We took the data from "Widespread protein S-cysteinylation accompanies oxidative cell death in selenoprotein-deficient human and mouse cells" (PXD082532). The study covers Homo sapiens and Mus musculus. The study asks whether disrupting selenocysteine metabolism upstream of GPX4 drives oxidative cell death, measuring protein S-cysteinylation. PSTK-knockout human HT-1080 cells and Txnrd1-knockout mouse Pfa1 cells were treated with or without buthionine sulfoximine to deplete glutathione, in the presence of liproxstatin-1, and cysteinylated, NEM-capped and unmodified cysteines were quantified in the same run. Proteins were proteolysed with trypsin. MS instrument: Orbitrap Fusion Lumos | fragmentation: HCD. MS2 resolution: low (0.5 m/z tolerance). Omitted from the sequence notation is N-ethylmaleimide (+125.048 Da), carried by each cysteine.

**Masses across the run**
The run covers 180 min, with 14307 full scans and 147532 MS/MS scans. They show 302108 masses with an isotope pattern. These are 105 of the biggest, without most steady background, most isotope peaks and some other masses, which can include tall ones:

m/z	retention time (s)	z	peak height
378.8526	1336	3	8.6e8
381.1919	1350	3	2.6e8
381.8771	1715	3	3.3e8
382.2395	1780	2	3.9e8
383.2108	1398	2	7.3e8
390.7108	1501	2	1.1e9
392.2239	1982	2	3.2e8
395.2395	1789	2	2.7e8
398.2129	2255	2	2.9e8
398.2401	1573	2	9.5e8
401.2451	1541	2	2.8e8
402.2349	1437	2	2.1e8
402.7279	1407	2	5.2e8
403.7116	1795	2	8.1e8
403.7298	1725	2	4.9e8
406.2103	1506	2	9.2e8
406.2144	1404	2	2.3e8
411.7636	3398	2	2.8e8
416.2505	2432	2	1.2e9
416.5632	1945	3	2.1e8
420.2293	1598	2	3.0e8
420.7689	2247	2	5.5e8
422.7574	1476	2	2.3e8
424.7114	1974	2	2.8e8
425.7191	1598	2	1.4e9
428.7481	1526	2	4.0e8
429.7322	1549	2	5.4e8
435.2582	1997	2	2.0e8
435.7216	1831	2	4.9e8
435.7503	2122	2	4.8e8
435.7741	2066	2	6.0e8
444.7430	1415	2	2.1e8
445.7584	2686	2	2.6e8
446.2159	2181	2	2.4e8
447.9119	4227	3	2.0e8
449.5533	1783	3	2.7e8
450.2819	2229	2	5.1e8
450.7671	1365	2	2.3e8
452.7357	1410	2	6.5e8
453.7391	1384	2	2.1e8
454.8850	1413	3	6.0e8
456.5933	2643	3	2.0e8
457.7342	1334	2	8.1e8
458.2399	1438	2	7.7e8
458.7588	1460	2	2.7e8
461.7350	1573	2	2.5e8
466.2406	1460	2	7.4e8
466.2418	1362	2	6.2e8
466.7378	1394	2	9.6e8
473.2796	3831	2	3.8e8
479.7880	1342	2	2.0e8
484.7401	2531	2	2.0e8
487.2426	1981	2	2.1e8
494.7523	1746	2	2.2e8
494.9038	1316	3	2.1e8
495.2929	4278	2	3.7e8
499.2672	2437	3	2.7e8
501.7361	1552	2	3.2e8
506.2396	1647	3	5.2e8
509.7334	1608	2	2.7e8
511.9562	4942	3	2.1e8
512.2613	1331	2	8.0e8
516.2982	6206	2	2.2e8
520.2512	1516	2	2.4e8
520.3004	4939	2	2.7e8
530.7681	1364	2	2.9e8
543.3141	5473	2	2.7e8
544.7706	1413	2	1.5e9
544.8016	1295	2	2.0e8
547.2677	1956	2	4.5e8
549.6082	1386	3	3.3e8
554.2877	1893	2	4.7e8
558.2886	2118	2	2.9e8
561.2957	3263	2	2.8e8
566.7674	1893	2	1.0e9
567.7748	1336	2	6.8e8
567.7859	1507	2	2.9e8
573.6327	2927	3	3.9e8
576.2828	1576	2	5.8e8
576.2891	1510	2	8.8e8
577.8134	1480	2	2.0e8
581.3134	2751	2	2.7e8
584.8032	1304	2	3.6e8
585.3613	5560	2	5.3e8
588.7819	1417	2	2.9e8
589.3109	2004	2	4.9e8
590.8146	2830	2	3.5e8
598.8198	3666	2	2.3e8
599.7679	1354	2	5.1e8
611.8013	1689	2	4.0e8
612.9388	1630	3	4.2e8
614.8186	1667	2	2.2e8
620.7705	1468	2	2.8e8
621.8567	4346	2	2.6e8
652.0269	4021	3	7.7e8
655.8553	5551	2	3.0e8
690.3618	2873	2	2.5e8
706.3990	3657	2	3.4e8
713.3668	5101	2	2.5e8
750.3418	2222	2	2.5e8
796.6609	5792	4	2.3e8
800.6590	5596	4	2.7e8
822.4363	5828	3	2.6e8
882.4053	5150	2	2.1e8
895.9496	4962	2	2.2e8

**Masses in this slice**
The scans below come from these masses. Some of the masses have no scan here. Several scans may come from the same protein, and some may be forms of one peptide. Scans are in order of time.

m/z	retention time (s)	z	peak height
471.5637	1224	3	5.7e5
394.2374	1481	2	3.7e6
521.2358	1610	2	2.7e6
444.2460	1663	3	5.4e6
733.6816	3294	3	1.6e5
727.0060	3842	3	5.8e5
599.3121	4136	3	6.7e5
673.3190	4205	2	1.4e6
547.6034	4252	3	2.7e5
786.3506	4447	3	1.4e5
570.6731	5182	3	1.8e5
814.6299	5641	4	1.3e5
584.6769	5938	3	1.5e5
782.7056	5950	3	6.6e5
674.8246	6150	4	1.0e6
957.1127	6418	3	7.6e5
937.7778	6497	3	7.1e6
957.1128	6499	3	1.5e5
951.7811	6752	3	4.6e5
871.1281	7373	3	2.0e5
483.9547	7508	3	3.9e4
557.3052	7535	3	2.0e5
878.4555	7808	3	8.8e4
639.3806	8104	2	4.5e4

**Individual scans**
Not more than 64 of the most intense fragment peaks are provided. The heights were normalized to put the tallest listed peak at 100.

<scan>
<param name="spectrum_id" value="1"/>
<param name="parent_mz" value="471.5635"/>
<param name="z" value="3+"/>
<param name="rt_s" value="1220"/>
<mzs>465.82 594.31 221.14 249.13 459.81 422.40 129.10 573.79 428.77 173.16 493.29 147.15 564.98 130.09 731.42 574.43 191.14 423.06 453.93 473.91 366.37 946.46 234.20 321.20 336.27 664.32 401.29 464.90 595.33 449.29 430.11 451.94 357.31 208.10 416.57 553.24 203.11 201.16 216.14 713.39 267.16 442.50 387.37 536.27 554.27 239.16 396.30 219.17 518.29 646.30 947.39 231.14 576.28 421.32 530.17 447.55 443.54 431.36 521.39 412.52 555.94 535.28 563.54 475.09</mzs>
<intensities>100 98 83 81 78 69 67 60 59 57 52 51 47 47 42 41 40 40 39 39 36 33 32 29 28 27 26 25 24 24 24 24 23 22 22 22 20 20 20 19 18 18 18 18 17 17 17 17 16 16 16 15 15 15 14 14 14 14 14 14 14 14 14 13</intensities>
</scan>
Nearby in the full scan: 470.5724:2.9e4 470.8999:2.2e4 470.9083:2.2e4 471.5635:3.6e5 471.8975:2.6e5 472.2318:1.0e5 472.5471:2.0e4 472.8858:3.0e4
Interpretation: [+42.0106]-SHSLSQHTATSSK, fairly confident
From: Nuclear pore complex protein Nup153 (NUP153, P49790, Homo sapiens)
Ion assignments: y1-18 at 129.10; y1 at 147.15; y2-18 at 216.14; y2 at 234.20; a2 at 239.16; b2-18 at 249.13; b2 at 267.16; y3 at 321.20; y7^2 at 366.37; b7-18^2 at 401.29; y4 at 422.40; y12^3 at 428.77; y8^2 at 430.11; b4-18 at 449.29; b8-18^2 at 451.94; precursor-18^3 at 465.82; y9^2 at 473.91; y5 at 493.29; y10^2 at 530.17; b5-18 at 536.27; y11^2 at 573.79; y6 at 594.31; y6 13C at 595.33; b6-18 at 664.32; y7-18 at 713.39; y7 at 731.42; y9 at 946.46; y9 13C at 947.39

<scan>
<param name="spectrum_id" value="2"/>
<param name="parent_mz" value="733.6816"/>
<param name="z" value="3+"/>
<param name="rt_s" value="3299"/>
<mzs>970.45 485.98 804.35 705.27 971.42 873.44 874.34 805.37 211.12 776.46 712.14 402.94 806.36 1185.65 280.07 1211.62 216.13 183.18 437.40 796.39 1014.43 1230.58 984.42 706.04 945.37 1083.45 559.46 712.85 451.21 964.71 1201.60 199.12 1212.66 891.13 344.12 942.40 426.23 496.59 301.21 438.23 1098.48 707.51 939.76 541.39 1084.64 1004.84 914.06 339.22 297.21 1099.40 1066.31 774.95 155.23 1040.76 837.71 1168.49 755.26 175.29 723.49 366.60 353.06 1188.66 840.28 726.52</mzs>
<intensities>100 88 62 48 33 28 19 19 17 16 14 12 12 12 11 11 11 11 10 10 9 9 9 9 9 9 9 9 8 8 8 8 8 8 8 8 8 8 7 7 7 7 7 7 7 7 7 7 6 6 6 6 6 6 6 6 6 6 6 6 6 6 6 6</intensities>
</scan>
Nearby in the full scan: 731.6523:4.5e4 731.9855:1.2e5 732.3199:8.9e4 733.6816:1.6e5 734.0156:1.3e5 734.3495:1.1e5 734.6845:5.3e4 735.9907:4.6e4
Interpretation: [+42.0106]-GGEHGPQVPLSQPPEDELDR, tentative
From: Thyroid receptor-interacting protein 6 (TRIP6, Q15654, Homo sapiens), if the peptide is right
Ion assignments: y1 at 175.29; b8^2 or y3 at 402.94; y7^2 at 437.40; b9^2 at 451.21; y8^2 at 485.98; b7 at 705.27; b14^2 at 712.14; y6 at 776.46; b8 at 804.35; b8 13C at 805.37; y7 at 873.44; y7 13C at 874.34; y8 at 970.45; y8 13C at 971.42; b10 at 1014.43; b11-18 at 1083.45; b11-18 13C at 1084.64; y9 at 1098.48; y9 13C at 1099.40; y10-17 at 1168.49; y10 at 1185.65; b12-18 at 1211.62; b12-18 13C at 1212.66

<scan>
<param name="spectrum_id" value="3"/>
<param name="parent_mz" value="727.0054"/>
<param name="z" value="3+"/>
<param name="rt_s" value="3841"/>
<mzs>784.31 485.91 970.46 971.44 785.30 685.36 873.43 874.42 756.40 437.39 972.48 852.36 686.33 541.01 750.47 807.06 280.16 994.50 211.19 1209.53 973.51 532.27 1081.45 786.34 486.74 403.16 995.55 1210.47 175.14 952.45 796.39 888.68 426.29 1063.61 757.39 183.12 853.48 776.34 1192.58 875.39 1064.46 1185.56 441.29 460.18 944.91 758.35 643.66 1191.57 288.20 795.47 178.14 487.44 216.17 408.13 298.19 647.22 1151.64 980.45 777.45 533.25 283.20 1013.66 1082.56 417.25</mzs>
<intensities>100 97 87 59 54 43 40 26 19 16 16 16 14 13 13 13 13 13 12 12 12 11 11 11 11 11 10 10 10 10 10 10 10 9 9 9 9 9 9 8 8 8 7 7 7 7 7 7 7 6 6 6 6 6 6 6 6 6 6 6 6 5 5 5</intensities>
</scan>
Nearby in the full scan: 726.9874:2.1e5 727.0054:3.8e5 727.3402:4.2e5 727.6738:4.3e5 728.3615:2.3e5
Interpretation: GGEHGPQVPLSQPPEDELDR and a sodium ion in place of a proton (+21.982 Da), position not fixed by the fragments, fairly confident
From: Thyroid receptor-interacting protein 6 (TRIP6, Q15654, Homo sapiens)
Ion assignments: y1 at 175.14; b4 or y3 at 403.16; y7^2 at 437.39; b9^2 at 441.29; b5 at 460.18; y8^2 at 485.91; y4 at 532.27; y5 at 647.22; b7 at 685.36; b7 13C at 686.33; y6 at 776.34; y6 13C at 777.45; b8 at 784.31; b8 13C at 785.30; y7 at 873.43; y7 13C at 874.42; y8-18 at 952.45; y8 at 970.46; y8 13C at 971.44; b10 at 994.50; b11 or y9-17 at 1081.45; y10 at 1185.56; b12-18 at 1191.57; b12-17 at 1192.58; b12 at 1209.53; b12 13C at 1210.47

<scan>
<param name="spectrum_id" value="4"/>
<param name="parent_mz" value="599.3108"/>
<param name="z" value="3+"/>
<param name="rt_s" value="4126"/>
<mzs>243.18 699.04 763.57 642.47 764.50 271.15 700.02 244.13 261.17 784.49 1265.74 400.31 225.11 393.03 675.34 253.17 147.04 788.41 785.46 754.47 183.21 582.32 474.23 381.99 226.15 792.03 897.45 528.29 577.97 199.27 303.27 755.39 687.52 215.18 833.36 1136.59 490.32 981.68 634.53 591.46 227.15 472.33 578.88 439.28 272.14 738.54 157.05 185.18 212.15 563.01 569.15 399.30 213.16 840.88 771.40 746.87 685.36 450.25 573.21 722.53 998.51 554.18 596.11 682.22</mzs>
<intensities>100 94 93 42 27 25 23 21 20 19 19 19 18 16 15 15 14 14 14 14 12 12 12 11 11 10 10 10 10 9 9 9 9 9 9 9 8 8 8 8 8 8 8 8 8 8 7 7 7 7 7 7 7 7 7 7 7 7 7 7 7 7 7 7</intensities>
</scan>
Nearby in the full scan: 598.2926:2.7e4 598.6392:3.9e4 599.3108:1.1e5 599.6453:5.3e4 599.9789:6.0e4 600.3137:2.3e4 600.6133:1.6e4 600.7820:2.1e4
Interpretation: [+42.0106]-DLEIERPILGQNDNK, leaning
From: Protein NDRG3 (NDRG3, Q9UGV2, Homo sapiens), if the peptide is right
Ion assignments: y1 at 147.04; a2 or y2-18 at 243.18; b2-18 at 253.17; y2 at 261.17; b2 at 271.15; b7-18^2 at 439.28; y4-18 at 472.33; y4 at 490.32; y10^2 at 577.97; y11^2 at 642.47; y6 at 675.34; y12^2 at 699.04; y13-18^2 at 754.47; y13^2 at 763.57; y7-17 at 771.40; y7 at 788.41; y9 at 998.51; y10-18 at 1136.59

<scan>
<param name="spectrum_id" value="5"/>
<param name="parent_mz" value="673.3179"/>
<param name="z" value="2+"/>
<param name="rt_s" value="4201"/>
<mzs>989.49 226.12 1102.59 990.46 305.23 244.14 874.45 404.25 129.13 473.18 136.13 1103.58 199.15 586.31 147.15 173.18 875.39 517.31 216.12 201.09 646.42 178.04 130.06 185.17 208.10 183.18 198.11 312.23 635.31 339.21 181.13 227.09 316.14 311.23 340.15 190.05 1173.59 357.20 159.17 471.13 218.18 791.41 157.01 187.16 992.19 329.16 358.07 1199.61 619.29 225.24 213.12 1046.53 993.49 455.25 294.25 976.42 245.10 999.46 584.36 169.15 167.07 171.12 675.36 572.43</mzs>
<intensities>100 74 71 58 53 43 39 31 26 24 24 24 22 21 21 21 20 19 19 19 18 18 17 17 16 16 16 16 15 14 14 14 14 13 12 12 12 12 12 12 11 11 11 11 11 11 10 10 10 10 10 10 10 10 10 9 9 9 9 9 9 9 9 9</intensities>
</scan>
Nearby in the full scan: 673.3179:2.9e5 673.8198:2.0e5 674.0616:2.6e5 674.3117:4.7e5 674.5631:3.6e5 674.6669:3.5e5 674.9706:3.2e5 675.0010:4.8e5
Interpretation: [+42.0106]-NSLDCEIVSAK, leaning
From: Adenylyl cyclase-associated protein 1 (CAP1, Q01518, Homo sapiens), if the peptide is right
Ion assignments: a1 or y1-18 at 129.13; y1 at 147.15; b1 at 157.01; a2 at 216.12; y2 at 218.18; b2-18 at 226.12; b2 at 244.14; y3 at 305.23; a3 at 329.16; b3-18 at 339.21; b3 at 357.20; y4 at 404.25; b4-17 at 455.25; y5 at 517.31; y6 at 646.42; y7 at 874.45; y7 13C at 875.39; y8 at 989.49; y8 13C at 990.46; y9 at 1102.59; y9 13C at 1103.58; b10 at 1199.61

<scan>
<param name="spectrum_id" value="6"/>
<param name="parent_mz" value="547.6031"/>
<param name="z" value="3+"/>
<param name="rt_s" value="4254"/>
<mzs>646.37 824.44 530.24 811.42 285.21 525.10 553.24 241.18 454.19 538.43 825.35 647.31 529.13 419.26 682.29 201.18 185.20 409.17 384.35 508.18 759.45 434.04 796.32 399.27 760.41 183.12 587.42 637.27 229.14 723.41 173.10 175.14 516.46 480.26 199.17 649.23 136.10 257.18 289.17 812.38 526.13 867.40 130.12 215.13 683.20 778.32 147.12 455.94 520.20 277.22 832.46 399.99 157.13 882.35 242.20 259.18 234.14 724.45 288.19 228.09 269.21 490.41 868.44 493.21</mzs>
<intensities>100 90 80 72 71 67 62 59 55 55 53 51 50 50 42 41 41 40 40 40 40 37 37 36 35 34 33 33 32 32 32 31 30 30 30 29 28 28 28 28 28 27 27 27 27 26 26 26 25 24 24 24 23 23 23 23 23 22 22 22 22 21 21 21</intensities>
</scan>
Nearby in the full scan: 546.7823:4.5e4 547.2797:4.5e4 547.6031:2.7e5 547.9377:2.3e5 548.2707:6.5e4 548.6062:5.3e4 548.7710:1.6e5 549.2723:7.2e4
Interpretation: CPQVEEAIVQSGQK, confident
From: Guanine nucleotide-binding protein-like 3 (GNL3, Q9BVP2, Homo sapiens)
Ion assignments: y1-17 at 130.12; y1 at 147.12; a1 at 201.18; y2-18 at 257.18; y4 at 419.26; b3 at 454.19; y9^2 at 480.26; b4 at 553.24; y6 at 646.37; y6 13C at 647.31; b5 at 682.29; y7 at 759.45; b6 at 811.42; b6 13C at 812.38; b7 at 882.35

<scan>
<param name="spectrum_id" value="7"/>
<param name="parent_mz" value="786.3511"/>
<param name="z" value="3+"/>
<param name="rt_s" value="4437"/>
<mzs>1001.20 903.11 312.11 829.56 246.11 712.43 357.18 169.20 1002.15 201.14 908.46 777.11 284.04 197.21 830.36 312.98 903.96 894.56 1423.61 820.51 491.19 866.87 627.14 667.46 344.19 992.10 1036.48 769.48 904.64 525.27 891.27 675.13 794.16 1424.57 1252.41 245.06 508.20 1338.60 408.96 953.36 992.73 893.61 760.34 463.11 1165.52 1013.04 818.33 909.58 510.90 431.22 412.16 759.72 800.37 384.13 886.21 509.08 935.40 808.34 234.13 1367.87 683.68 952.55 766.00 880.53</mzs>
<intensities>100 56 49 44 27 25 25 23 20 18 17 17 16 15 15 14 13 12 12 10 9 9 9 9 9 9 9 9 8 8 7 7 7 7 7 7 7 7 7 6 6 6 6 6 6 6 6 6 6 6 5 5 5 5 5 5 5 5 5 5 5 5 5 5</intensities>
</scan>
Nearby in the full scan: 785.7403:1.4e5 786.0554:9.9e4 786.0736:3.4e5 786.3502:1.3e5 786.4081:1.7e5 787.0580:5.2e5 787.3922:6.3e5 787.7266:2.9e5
Interpretation: CQPVFSFGNSEQTKDENSSK, confident
From: Nuclear pore complex protein Nup153 (NUP153, P49790, Homo sapiens)
Ion assignments: a1 at 201.14; y2 at 234.13; b2 at 357.18; a4 at 525.27; y11^2 at 627.14; y12^2 at 683.68; y13^2 at 712.43; b6-18 at 769.48; y14-18^2 at 777.11; y15-18^2 at 820.51; y15^2 at 829.56; y16^2 at 903.11; y8 at 908.46; y8 13C at 909.58; y17^2 at 952.55; y18-18^2 at 992.10; y18^2 at 1001.20; y9 at 1036.48; y10 at 1165.52; y11 at 1252.41; y13 at 1423.61; y13 13C at 1424.57

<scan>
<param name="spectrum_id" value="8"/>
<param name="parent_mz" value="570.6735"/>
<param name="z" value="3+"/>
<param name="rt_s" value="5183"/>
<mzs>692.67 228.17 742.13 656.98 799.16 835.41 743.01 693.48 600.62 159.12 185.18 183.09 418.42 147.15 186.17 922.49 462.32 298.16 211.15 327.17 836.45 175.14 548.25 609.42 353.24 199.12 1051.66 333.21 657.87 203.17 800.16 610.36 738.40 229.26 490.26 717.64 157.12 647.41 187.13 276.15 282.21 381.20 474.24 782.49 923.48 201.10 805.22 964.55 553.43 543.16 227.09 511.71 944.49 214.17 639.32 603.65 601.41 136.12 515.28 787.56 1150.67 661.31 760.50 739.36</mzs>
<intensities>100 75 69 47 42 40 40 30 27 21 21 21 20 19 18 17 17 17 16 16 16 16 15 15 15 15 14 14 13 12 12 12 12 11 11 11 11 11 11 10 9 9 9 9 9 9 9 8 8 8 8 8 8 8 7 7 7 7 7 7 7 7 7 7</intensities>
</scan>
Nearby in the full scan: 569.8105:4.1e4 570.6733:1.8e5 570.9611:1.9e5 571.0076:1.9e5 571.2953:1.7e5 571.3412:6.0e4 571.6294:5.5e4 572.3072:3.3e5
Interpretation: LNVAIVRPSIVGASWK, confident
From: Fatty acyl-CoA reductase 1 (FAR1, Q8WVX9, Homo sapiens)
Ion assignments: y1 at 147.15; immonium W at 159.12; b2 at 228.17; b3 at 327.17; y2 at 333.21; b4-17 or y7^2 at 381.20; y13^3 at 462.32; y4-17 at 474.24; y5 at 548.25; y11^2 at 600.62; y6 at 647.41; y12^2 at 656.98; y13^2 at 692.67; y14^2 at 742.13; y7 at 760.50; b15^2 at 782.49; y15^2 at 799.16; y9 at 944.49

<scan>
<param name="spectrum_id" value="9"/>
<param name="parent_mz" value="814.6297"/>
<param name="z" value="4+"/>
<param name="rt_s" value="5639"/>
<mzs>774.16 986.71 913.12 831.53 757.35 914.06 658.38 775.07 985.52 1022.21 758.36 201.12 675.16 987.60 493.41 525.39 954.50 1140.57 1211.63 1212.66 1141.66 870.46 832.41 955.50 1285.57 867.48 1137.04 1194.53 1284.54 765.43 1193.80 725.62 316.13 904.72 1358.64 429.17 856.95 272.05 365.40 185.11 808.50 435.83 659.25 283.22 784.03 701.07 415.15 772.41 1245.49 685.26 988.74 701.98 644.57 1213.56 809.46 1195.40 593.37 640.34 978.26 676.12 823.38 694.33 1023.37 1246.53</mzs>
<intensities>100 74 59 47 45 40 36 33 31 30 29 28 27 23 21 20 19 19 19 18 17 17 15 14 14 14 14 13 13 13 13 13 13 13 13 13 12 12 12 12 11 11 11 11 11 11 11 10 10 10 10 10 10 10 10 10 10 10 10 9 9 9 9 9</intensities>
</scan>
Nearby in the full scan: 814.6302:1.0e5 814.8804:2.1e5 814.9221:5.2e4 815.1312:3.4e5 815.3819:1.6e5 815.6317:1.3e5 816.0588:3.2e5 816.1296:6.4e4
Interpretation: YQHTGAVLDCAFYDPTHAWSGGLDHQLK, confident
From: Mitotic checkpoint protein BUB3 (BUB3, O43684, Homo sapiens)
Ion assignments: b3 at 429.17; b8^2 at 435.83; b9^2 at 493.41; y4 at 525.39; y5 at 640.34; b6 at 658.38; b6 13C at 659.25; y13^2 at 725.62; b7 at 757.35; b7 13C at 758.36; y14^2 at 774.16; y15^2 at 831.53; y8 at 867.48; b8 at 870.46; y16^2 at 913.12; y9 at 954.50; y9 13C at 955.50; b9 at 985.52; y17^2 at 986.71; y18^2 at 1022.21; y10 at 1140.57; y10 13C at 1141.66; y20^2 at 1193.80; y11 at 1211.63; y11 13C at 1212.66; b11 at 1284.54

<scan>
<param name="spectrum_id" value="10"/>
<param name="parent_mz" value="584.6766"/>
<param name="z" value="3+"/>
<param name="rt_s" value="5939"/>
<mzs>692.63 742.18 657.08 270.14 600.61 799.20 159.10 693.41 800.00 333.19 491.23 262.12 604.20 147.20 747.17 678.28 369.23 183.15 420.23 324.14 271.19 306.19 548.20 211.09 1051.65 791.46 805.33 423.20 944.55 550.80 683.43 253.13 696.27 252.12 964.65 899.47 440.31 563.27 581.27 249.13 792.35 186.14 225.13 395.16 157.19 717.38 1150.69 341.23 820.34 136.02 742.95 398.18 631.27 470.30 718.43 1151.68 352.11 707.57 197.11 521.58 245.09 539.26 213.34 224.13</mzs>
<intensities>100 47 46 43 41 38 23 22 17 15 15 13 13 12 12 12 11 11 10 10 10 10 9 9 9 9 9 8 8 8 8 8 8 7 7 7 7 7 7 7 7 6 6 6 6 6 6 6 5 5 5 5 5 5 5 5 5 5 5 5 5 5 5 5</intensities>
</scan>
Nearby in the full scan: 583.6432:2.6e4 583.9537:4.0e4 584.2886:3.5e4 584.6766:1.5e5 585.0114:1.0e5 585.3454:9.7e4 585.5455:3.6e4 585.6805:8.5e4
Against scan 8, this peptide measures about 42.01 Da heavier. Recurring here: scan 8's y2, y5, y9, y11^2, y12^2, y13^2, y14^2 and y15^2. Shifted by that mass: scan 8's b2 to 270.14, b3 to 369.23.
Interpretation: [+42.0106]-LNVAIVRPSIVGASWK, leaning
From: Fatty acyl-CoA reductase 1 (FAR1, Q8WVX9, Homo sapiens), if the peptide is right
Ion assignments: y1 at 147.20; immonium W at 159.10; b2-18 at 252.12; b2-17 at 253.13; b2 at 270.14; y6^2 at 324.14; y2 at 333.19; a3 at 341.23; b3-17 at 352.11; b3 at 369.23; y3 at 420.23; b4-17 at 423.20; b4 at 440.31; y4 at 491.23; y5 at 548.20; y10^2 at 550.80; y11^2 at 600.61; y12^2 at 657.08; y13-18^2 at 683.43; y13^2 at 692.63; y14^2 at 742.18; b7-17 at 791.46; y15^2 at 799.20; y9 at 944.55

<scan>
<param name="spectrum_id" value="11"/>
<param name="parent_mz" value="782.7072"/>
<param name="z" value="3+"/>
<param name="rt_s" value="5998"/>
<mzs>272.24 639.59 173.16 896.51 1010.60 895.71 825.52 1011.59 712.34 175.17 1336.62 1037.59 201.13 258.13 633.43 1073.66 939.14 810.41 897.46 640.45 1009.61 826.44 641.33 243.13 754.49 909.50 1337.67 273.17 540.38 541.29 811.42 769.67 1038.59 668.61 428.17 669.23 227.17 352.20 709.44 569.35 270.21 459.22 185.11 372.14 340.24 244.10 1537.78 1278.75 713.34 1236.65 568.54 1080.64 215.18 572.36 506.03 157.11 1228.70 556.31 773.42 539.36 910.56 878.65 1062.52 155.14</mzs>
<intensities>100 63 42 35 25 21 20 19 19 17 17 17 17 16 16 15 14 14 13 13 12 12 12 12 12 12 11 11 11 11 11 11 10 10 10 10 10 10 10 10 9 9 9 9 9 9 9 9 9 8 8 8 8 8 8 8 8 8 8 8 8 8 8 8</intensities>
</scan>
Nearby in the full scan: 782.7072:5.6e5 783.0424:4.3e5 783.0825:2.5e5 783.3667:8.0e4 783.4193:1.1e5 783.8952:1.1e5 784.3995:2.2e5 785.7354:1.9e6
Interpretation: SLGADFTFGFIQVM[+15.9949]DGEKDPR, fairly confident
From: MMS19 nucleotide excision repair protein homolog (MMS19, Q96T76, Homo sapiens)
Ion assignments: y1-18 at 157.11; a2 at 173.16; y1 at 175.17; b2 at 201.13; b3 at 258.13; y2 at 272.24; y13^2 at 754.49; y15^2 at 878.65; b9 at 896.51; b9 13C at 897.46; y17^2 at 1009.61; y9 at 1062.52; y19^2 at 1073.66

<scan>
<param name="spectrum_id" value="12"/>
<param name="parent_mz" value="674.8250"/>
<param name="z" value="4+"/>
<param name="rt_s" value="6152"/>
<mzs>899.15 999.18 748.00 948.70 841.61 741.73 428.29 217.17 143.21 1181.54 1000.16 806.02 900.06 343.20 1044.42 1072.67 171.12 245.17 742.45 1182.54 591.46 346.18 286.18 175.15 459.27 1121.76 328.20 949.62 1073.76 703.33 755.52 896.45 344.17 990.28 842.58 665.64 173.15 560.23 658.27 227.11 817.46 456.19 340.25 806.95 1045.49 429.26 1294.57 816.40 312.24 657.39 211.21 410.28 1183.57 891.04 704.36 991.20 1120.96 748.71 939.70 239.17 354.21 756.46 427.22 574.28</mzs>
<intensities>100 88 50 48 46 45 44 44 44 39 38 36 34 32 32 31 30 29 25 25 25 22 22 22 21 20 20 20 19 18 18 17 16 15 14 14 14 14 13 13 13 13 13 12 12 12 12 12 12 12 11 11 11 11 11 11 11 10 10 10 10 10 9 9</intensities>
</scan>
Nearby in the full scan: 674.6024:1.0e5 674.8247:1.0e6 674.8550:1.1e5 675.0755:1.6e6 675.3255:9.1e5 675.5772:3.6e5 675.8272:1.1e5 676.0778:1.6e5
Interpretation: GLDGIPFTVDATSQIHCIEDFHR, confident
From: Thyroid receptor-interacting protein 6 (TRIP6, Q15654, Homo sapiens)
Ion assignments: a2 at 143.21; b2 at 171.12; y1 at 175.15; b3 at 286.18; y2 at 312.24; b4 at 343.20; a5 at 428.29; b5 at 456.19; y3 at 459.27; y4 at 574.28; y8^2 at 591.46; y5 at 703.33; y5 13C at 704.36; y18^3 at 748.00; y11^2 at 755.52; y12^2 at 806.02; y6 at 816.40; y13^2 at 841.61; y14^2 at 899.15; y15^2 at 948.70; y16^2 at 999.18; y7 at 1044.42; y7 13C at 1045.49; y17^2 at 1072.67; y18^2 at 1120.96; y8 at 1181.54; y8 13C at 1182.54; y9 at 1294.57

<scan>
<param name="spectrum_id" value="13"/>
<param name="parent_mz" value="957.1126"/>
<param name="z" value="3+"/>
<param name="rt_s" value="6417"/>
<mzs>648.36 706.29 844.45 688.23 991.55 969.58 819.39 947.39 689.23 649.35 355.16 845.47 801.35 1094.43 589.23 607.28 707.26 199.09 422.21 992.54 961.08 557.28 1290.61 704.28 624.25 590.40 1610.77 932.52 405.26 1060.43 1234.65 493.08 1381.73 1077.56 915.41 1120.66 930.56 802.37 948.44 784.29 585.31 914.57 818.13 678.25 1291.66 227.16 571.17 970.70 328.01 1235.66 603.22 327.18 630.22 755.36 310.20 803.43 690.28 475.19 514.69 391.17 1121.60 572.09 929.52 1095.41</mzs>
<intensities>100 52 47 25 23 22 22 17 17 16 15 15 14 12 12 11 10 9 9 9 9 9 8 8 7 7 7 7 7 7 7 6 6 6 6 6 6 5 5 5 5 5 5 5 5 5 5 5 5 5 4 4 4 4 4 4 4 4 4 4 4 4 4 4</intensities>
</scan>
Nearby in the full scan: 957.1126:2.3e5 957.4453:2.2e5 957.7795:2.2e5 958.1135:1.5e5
Interpretation: [+42.0106]-SSEM[+15.9949]NVLIPTEGGDFNEFPVPEQFK, leaning
From: Adenylyl cyclase-associated protein 1 (CAP1, Q01518, Homo sapiens), if the peptide is right
Ion assignments: b2-18 at 199.09; y3-17 at 405.26; y3 at 422.21; b4-18 at 475.19; b4 at 493.08; b5-18 at 589.23; b5 at 607.28; y5 at 648.36; y5 13C at 649.35; b6-18 at 688.23; b6 at 706.29; b6 13C at 707.26; b7-18 at 801.35; b7 at 819.39; y7 at 844.45; y7 13C at 845.47; b8-17 at 915.41; b8 at 932.52; y17^2 at 969.58; y8 at 991.55; y8 13C at 992.54; y9 at 1120.66; y9 13C at 1121.60; y10 at 1234.65; y10 13C at 1235.66; y11 at 1381.73; y14 at 1610.77

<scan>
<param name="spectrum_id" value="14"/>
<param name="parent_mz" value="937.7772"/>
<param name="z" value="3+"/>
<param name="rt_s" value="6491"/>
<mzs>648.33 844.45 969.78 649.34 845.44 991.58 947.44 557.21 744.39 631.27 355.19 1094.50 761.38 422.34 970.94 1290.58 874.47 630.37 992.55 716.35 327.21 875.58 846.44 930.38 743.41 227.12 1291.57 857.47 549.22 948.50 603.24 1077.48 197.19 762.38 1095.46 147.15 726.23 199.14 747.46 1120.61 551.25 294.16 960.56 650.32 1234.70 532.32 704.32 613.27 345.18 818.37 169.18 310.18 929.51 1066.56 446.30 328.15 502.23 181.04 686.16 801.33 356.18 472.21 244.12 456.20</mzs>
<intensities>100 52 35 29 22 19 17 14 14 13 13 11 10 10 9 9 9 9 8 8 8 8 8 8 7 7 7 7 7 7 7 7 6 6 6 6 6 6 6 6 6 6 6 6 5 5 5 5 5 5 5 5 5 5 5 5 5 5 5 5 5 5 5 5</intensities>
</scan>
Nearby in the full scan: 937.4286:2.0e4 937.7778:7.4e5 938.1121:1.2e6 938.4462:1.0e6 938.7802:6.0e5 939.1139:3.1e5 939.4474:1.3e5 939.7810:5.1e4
Interpretation: SSEMNVLIPTEGGDFNEFPVPEQFK, confident
From: Adenylyl cyclase-associated protein 1 (CAP1, Q01518, Homo sapiens)
Ion assignments: y2 at 294.16; y3 at 422.34; b5 at 549.22; y4 at 551.25; b6-17 or y5-17 at 631.27; y5 or b6 at 648.33; b7-18 at 743.41; b7-17 at 744.39; y6 at 747.46; b7 at 761.38; b7 13C at 762.38; y7 at 844.45; y7 13C at 845.44; b8-17 at 857.47; b8 at 874.47; y17^2 at 969.78; y8 at 991.58; y8 13C at 992.55; y9 at 1120.61; y10 at 1234.70

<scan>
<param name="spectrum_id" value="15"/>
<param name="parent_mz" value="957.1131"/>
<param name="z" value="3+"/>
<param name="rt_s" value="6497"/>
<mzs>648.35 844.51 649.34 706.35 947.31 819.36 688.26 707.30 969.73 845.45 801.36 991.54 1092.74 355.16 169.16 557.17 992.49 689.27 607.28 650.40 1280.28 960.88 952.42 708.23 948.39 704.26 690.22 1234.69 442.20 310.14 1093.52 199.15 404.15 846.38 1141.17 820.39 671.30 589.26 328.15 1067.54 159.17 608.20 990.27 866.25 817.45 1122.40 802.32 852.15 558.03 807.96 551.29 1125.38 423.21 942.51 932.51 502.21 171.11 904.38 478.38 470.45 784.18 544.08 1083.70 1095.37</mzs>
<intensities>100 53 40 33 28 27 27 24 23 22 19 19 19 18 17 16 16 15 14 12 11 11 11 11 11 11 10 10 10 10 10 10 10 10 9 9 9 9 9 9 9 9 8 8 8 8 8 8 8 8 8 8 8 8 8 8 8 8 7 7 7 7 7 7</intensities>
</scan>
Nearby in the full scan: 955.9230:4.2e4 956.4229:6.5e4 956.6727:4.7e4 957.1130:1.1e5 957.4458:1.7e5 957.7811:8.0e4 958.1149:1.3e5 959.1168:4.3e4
Interpretation: [+42.0106]-SSEM[+15.9949]NVLIPTEGGDFNEFPVPEQFK, doubtful
From: Adenylyl cyclase-associated protein 1 (CAP1, Q01518, Homo sapiens), if the peptide is right
Ion assignments: b2-18 at 199.15; b3-18 at 328.15; y4 at 551.29; b5-18 at 589.26; b5 at 607.28; y5 at 648.35; y5 13C at 649.34; b6-18 at 688.26; b6 at 706.35; b7-18 at 801.36; b7 at 819.36; b7 13C at 820.39; y7 at 844.51; y7 13C at 845.45; a8 at 904.38; b8 at 932.51; y17^2 at 969.73; y8 at 991.54; y10 at 1234.69

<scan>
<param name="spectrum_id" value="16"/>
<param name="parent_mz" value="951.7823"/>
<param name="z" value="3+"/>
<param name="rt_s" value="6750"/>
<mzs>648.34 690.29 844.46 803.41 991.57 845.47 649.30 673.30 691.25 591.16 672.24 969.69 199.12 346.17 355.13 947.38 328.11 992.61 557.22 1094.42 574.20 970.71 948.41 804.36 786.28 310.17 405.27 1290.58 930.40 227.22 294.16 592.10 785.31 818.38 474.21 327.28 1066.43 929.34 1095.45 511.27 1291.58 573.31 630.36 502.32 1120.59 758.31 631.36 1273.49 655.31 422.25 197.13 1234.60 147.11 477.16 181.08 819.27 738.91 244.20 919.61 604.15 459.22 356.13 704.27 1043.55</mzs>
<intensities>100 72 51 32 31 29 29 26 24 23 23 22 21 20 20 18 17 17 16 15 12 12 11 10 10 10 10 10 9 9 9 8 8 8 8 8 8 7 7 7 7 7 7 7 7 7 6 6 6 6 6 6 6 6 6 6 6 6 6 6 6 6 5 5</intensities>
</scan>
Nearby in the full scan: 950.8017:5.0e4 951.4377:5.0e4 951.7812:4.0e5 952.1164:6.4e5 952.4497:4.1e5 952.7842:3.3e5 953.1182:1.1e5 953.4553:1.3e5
Compared with scan 14, this peptide measures about 42.02 Da heavier. Shared peaks include scan 14's y2, y3, y7, y8, y9, y10 and y17^2. Moved by the same mass: that scan's b5 to 591.16, b7 to 803.41.
Interpretation: [+42.0106]-SSEMNVLIPTEGGDFNEFPVPEQFK, fairly confident
From: Adenylyl cyclase-associated protein 1 (CAP1, Q01518, Homo sapiens)
Ion assignments: y1 at 147.11; b2-18 at 199.12; y2 at 294.16; b3-18 at 328.11; b3 at 346.17; y3-17 at 405.27; y3 at 422.25; b4-18 at 459.22; b4 at 477.16; b5-18 at 573.31; b5-17 at 574.20; b5 at 591.16; b5 13C at 592.10; y5-18 at 630.36; y5 at 648.34; y5 13C at 649.30; b6-18 at 672.24; b6-17 at 673.30; b6 at 690.29; b6 13C at 691.25; b7-18 at 785.31; b7-17 at 786.28; b7 at 803.41; b7 13C at 804.36; y7 at 844.46; y7 13C at 845.47; y17^2 at 969.69; y8 at 991.57; y8 13C at 992.61; b20-18^2 at 1094.42; y9 at 1120.59; y10 at 1234.60

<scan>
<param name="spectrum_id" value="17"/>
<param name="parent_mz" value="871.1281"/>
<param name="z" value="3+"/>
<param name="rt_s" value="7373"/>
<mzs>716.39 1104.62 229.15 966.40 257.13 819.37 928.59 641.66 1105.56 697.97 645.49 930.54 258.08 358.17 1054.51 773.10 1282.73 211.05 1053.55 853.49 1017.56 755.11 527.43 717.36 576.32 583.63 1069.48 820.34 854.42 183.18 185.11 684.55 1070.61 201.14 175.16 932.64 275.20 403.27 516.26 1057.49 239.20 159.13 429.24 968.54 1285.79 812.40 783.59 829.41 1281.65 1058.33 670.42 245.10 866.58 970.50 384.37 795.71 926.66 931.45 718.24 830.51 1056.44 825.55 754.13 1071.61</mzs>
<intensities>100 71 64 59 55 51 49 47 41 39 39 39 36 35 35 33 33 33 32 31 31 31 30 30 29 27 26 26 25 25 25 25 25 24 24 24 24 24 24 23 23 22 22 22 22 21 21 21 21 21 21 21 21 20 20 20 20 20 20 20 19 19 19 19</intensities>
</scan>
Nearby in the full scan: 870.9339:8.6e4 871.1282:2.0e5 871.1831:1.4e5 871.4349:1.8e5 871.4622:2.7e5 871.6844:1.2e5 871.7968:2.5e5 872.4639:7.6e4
Interpretation: GGLRPGSLDAEIDLLSSTLAELNGGR, confident
From: Thyroid receptor-interacting protein 6 (TRIP6, Q15654, Homo sapiens)
Ion assignments: y1 at 175.16; b4 at 384.37; y4 at 403.27; y5 at 516.26; b11^2 at 527.43; b13^2 at 641.66; y6 at 645.49; b14^2 at 697.97; y7 at 716.39; y7 13C at 717.36; y23^3 at 795.71; y8-17 at 812.40; y8 at 829.41; b9 at 853.49; y9 at 930.54; y9 13C at 931.45; y10 at 1017.56; b11 at 1053.55; y11 at 1104.62; y11 13C at 1105.56; b13 at 1281.65

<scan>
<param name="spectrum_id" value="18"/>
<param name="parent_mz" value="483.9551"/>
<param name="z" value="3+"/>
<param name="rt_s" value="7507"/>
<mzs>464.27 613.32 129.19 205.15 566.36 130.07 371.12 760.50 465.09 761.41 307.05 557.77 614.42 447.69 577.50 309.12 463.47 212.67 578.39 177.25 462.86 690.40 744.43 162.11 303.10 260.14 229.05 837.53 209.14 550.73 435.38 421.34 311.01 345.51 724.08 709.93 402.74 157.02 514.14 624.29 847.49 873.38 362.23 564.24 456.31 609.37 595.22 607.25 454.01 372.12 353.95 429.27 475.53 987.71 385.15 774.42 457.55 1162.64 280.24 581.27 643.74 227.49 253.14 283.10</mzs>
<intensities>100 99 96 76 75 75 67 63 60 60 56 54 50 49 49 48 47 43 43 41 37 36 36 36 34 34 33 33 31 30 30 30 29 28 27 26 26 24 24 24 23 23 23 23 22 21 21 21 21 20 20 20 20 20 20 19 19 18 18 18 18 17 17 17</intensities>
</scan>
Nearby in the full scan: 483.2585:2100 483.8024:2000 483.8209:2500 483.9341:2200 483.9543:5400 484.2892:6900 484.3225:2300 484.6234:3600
Interpretation: RTILEM[+15.9949]LLGFLK, tentative; else RTILEM[+15.9949]ILGFLK, tentative
From: MMS19 nucleotide excision repair protein homolog (MMS19, Q96T76, Homo sapiens)
Ion assignments (top candidate): a1 or y1-18 at 129.19; y2 at 260.14; y6^2 at 345.51; b3 at 371.12; b3 13C at 372.12; a4 at 456.31; y4 at 464.27; y5 at 577.50; b5 at 613.32; b5 13C at 614.42; y6 at 690.40; b6 at 760.50; y7 at 837.53; b7 at 873.38

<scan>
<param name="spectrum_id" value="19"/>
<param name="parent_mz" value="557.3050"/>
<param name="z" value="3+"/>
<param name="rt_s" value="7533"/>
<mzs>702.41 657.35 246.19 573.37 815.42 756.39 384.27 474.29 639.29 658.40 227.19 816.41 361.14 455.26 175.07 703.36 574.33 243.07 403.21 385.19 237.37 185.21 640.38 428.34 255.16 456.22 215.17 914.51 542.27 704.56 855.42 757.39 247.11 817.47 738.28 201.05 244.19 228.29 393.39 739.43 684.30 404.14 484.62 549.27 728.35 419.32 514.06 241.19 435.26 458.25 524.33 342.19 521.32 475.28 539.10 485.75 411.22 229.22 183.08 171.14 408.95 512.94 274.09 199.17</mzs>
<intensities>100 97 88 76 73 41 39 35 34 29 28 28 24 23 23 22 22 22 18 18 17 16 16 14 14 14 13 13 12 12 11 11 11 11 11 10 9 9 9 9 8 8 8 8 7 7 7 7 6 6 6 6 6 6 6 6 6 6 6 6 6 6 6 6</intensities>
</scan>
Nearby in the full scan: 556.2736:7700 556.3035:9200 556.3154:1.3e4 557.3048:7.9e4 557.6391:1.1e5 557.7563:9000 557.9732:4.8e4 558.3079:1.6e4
Interpretation: [+42.0106]-VIEASDVVLEVLDAR, fairly confident
From: Guanine nucleotide-binding protein-like 3 (GNL3, Q9BVP2, Homo sapiens)
Ion assignments: y1 at 175.07; a2 at 227.19; y2 at 246.19; b2 at 255.16; y3 at 361.14; b3 at 384.27; b8-18^2 at 419.32; b8^2 at 428.34; b4 at 455.26; y8^2 at 458.25; y4 at 474.29; y4 13C at 475.28; b5-18 at 524.33; b5 at 542.27; b10^2 at 549.27; y5 at 573.37; y5 13C at 574.33; b6-18 at 639.29; b6-18 13C at 640.38; b6 at 657.35; b6 13C at 658.40; y6 at 702.41; y6 13C at 703.36; b7 at 756.39; b7 13C at 757.39; y7 at 815.42; y7 13C at 816.41; b8 at 855.42; y8 at 914.51

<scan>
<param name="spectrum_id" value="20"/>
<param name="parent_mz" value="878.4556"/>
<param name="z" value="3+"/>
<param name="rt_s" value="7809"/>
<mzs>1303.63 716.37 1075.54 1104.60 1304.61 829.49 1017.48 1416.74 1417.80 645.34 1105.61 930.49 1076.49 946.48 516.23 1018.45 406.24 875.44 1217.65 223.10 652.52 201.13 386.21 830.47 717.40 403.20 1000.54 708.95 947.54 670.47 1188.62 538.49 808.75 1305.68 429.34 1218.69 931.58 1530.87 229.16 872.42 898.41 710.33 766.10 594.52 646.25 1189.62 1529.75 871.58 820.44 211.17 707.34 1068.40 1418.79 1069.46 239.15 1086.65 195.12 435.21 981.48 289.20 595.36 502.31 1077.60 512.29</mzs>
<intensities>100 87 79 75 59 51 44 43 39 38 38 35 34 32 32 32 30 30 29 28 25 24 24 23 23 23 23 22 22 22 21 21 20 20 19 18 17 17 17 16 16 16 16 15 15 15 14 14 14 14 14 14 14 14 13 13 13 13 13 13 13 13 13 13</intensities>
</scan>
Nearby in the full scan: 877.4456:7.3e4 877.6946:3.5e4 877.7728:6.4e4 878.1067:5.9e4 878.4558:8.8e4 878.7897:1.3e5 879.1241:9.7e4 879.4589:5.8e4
Compared with scan 17, this peptide measures about 21.98 Da heavier. The peaks in common include scan 17's y4, y5, y6, y7, y8, y9, y10 and y11. Shifted by that mass, divided by the ion's charge: that scan's b9 to 875.44, b11 to 1075.54, b13 to 1303.63, b13^2 to 652.52, b14^2 to 708.95.
Interpretation: GGLRPGSLDAEIDLLSSTLAELNGGR with a sodium ion in place of a proton (+21.982 Da); the site is not settled, fairly confident
From: Thyroid receptor-interacting protein 6 (TRIP6, Q15654, Homo sapiens)
Ion assignments: y3 at 289.20; y4-17 at 386.21; y4 at 403.20; y5 at 516.23; y6 at 645.34; y6 13C at 646.25; b13^2 at 652.52; b14^2 at 708.95; y7 at 716.37; y7 13C at 717.40; y8 at 829.49; y8 13C at 830.47; precursor-18^3 at 872.42; b9 at 875.44; y9 at 930.49; y9 13C at 931.58; b10 at 946.48; b10 13C at 947.54; y10-17 at 1000.54; y10 at 1017.48; y10 13C at 1018.45; b11 at 1075.54; b11 13C at 1076.49; y11-18 at 1086.65; y11 at 1104.60; y11 13C at 1105.61; b12 at 1188.62; b12 13C at 1189.62; y12 at 1217.65; y12 13C at 1218.69; b13 at 1303.63; b13 13C at 1304.61; b14 at 1416.74; b14 13C at 1417.80; b15 at 1529.75; b15 13C at 1530.87

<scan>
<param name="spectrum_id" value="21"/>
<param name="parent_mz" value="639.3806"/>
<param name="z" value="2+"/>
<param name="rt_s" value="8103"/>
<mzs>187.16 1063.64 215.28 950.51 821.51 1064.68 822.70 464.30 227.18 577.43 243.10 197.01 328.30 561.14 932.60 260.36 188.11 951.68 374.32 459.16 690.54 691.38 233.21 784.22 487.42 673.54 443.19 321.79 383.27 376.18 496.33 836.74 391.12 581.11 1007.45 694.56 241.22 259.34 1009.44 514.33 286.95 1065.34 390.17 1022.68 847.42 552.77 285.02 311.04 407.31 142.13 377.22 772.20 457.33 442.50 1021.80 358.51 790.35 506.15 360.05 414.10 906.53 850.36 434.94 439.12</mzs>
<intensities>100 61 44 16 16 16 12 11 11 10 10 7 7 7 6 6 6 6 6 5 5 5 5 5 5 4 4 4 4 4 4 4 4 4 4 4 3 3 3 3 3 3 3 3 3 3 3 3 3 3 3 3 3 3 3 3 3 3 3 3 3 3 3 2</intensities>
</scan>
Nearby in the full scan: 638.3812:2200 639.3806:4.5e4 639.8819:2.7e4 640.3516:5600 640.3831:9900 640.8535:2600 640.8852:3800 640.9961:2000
Interpretation: TILEMLLGFLK, tentative; else TILEMILGFLK, tentative
From: MMS19 nucleotide excision repair protein homolog (MMS19, Q96T76, Homo sapiens)
Ion assignments (top candidate): a2 at 187.16; b2 at 215.28; y2-17 at 243.10; y2 at 260.36; b3 at 328.30; y3 at 407.31; b4 at 457.33; y4 at 464.30; y5 at 577.43; y6 at 690.54; y7 at 821.51; y8-18 at 932.60; y8 at 950.51; y8 13C at 951.68; y9 at 1063.64; y9 13C at 1064.68

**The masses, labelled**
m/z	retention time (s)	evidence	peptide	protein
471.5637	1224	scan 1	[+42.0106]-SHSLSQHTATSSK	NUP153
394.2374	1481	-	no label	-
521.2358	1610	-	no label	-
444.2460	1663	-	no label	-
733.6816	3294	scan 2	[+42.0106]-GGEHGPQVPLSQPPEDELDR (only a guess)	TRIP6, if the peptide is right
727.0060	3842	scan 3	GGEHGPQVPLSQPPEDELDR with a sodium ion in place of a proton (+21.982 Da) (unlocalised)	TRIP6
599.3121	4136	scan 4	[+42.0106]-DLEIERPILGQNDNK (uncertain)	NDRG3, if the peptide is right
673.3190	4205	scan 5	[+42.0106]-NSLDCEIVSAK (uncertain)	CAP1, if the peptide is right
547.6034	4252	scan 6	CPQVEEAIVQSGQK	GNL3
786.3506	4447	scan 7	CQPVFSFGNSEQTKDENSSK	NUP153
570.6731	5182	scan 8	LNVAIVRPSIVGASWK	FAR1
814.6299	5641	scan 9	YQHTGAVLDCAFYDPTHAWSGGLDHQLK	BUB3
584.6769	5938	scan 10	[+42.0106]-LNVAIVRPSIVGASWK (uncertain)	FAR1, if the peptide is right
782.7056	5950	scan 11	SLGADFTFGFIQVM[+15.9949]DGEKDPR	MMS19
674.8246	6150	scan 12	GLDGIPFTVDATSQIHCIEDFHR	TRIP6
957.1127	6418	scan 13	[+42.0106]-SSEM[+15.9949]NVLIPTEGGDFNEFPVPEQFK (uncertain)	CAP1, if the peptide is right
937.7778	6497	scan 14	SSEMNVLIPTEGGDFNEFPVPEQFK	CAP1
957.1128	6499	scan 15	[+42.0106]-SSEM[+15.9949]NVLIPTEGGDFNEFPVPEQFK (only a guess)	CAP1, if the peptide is right
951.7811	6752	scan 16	[+42.0106]-SSEMNVLIPTEGGDFNEFPVPEQFK	CAP1
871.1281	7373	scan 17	GGLRPGSLDAEIDLLSSTLAELNGGR	TRIP6
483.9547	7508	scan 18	RTILEM[+15.9949]LLGFLK (I or L uncertain)	MMS19
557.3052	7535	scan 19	[+42.0106]-VIEASDVVLEVLDAR	GNL3
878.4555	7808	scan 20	GGLRPGSLDAEIDLLSSTLAELNGGR with a sodium ion in place of a proton (+21.982 Da) (unlocalised)	TRIP6
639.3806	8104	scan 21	TILEMLLGFLK (I or L uncertain)	MMS19

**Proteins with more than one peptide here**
- Scans 1 and 7: 2 peptides of Nuclear pore complex protein Nup153 (NUP153, P49790, Homo sapiens). These scans cover residues 215-227 and 1129-1148 of its 1475 residues.
- Scans 3, 12, 17 and 20: 3 peptides of Thyroid receptor-interacting protein 6 (TRIP6, Q15654, Homo sapiens). These scans cover residues 86-111, 239-258 and 371-393 of its 476 residues. Scan 2 may belong here too.
- Scans 6 and 19: 2 peptides of Guanine nucleotide-binding protein-like 3 (GNL3, Q9BVP2, Homo sapiens). These scans cover residues 137-151 and 158-171 of its 549 residues.
- Scans 11, 18 and 21: 3 peptides of MMS19 nucleotide excision repair protein homolog (MMS19, Q96T76, Homo sapiens). These scans cover residues 168-188 and 411-422 of its 1030 residues.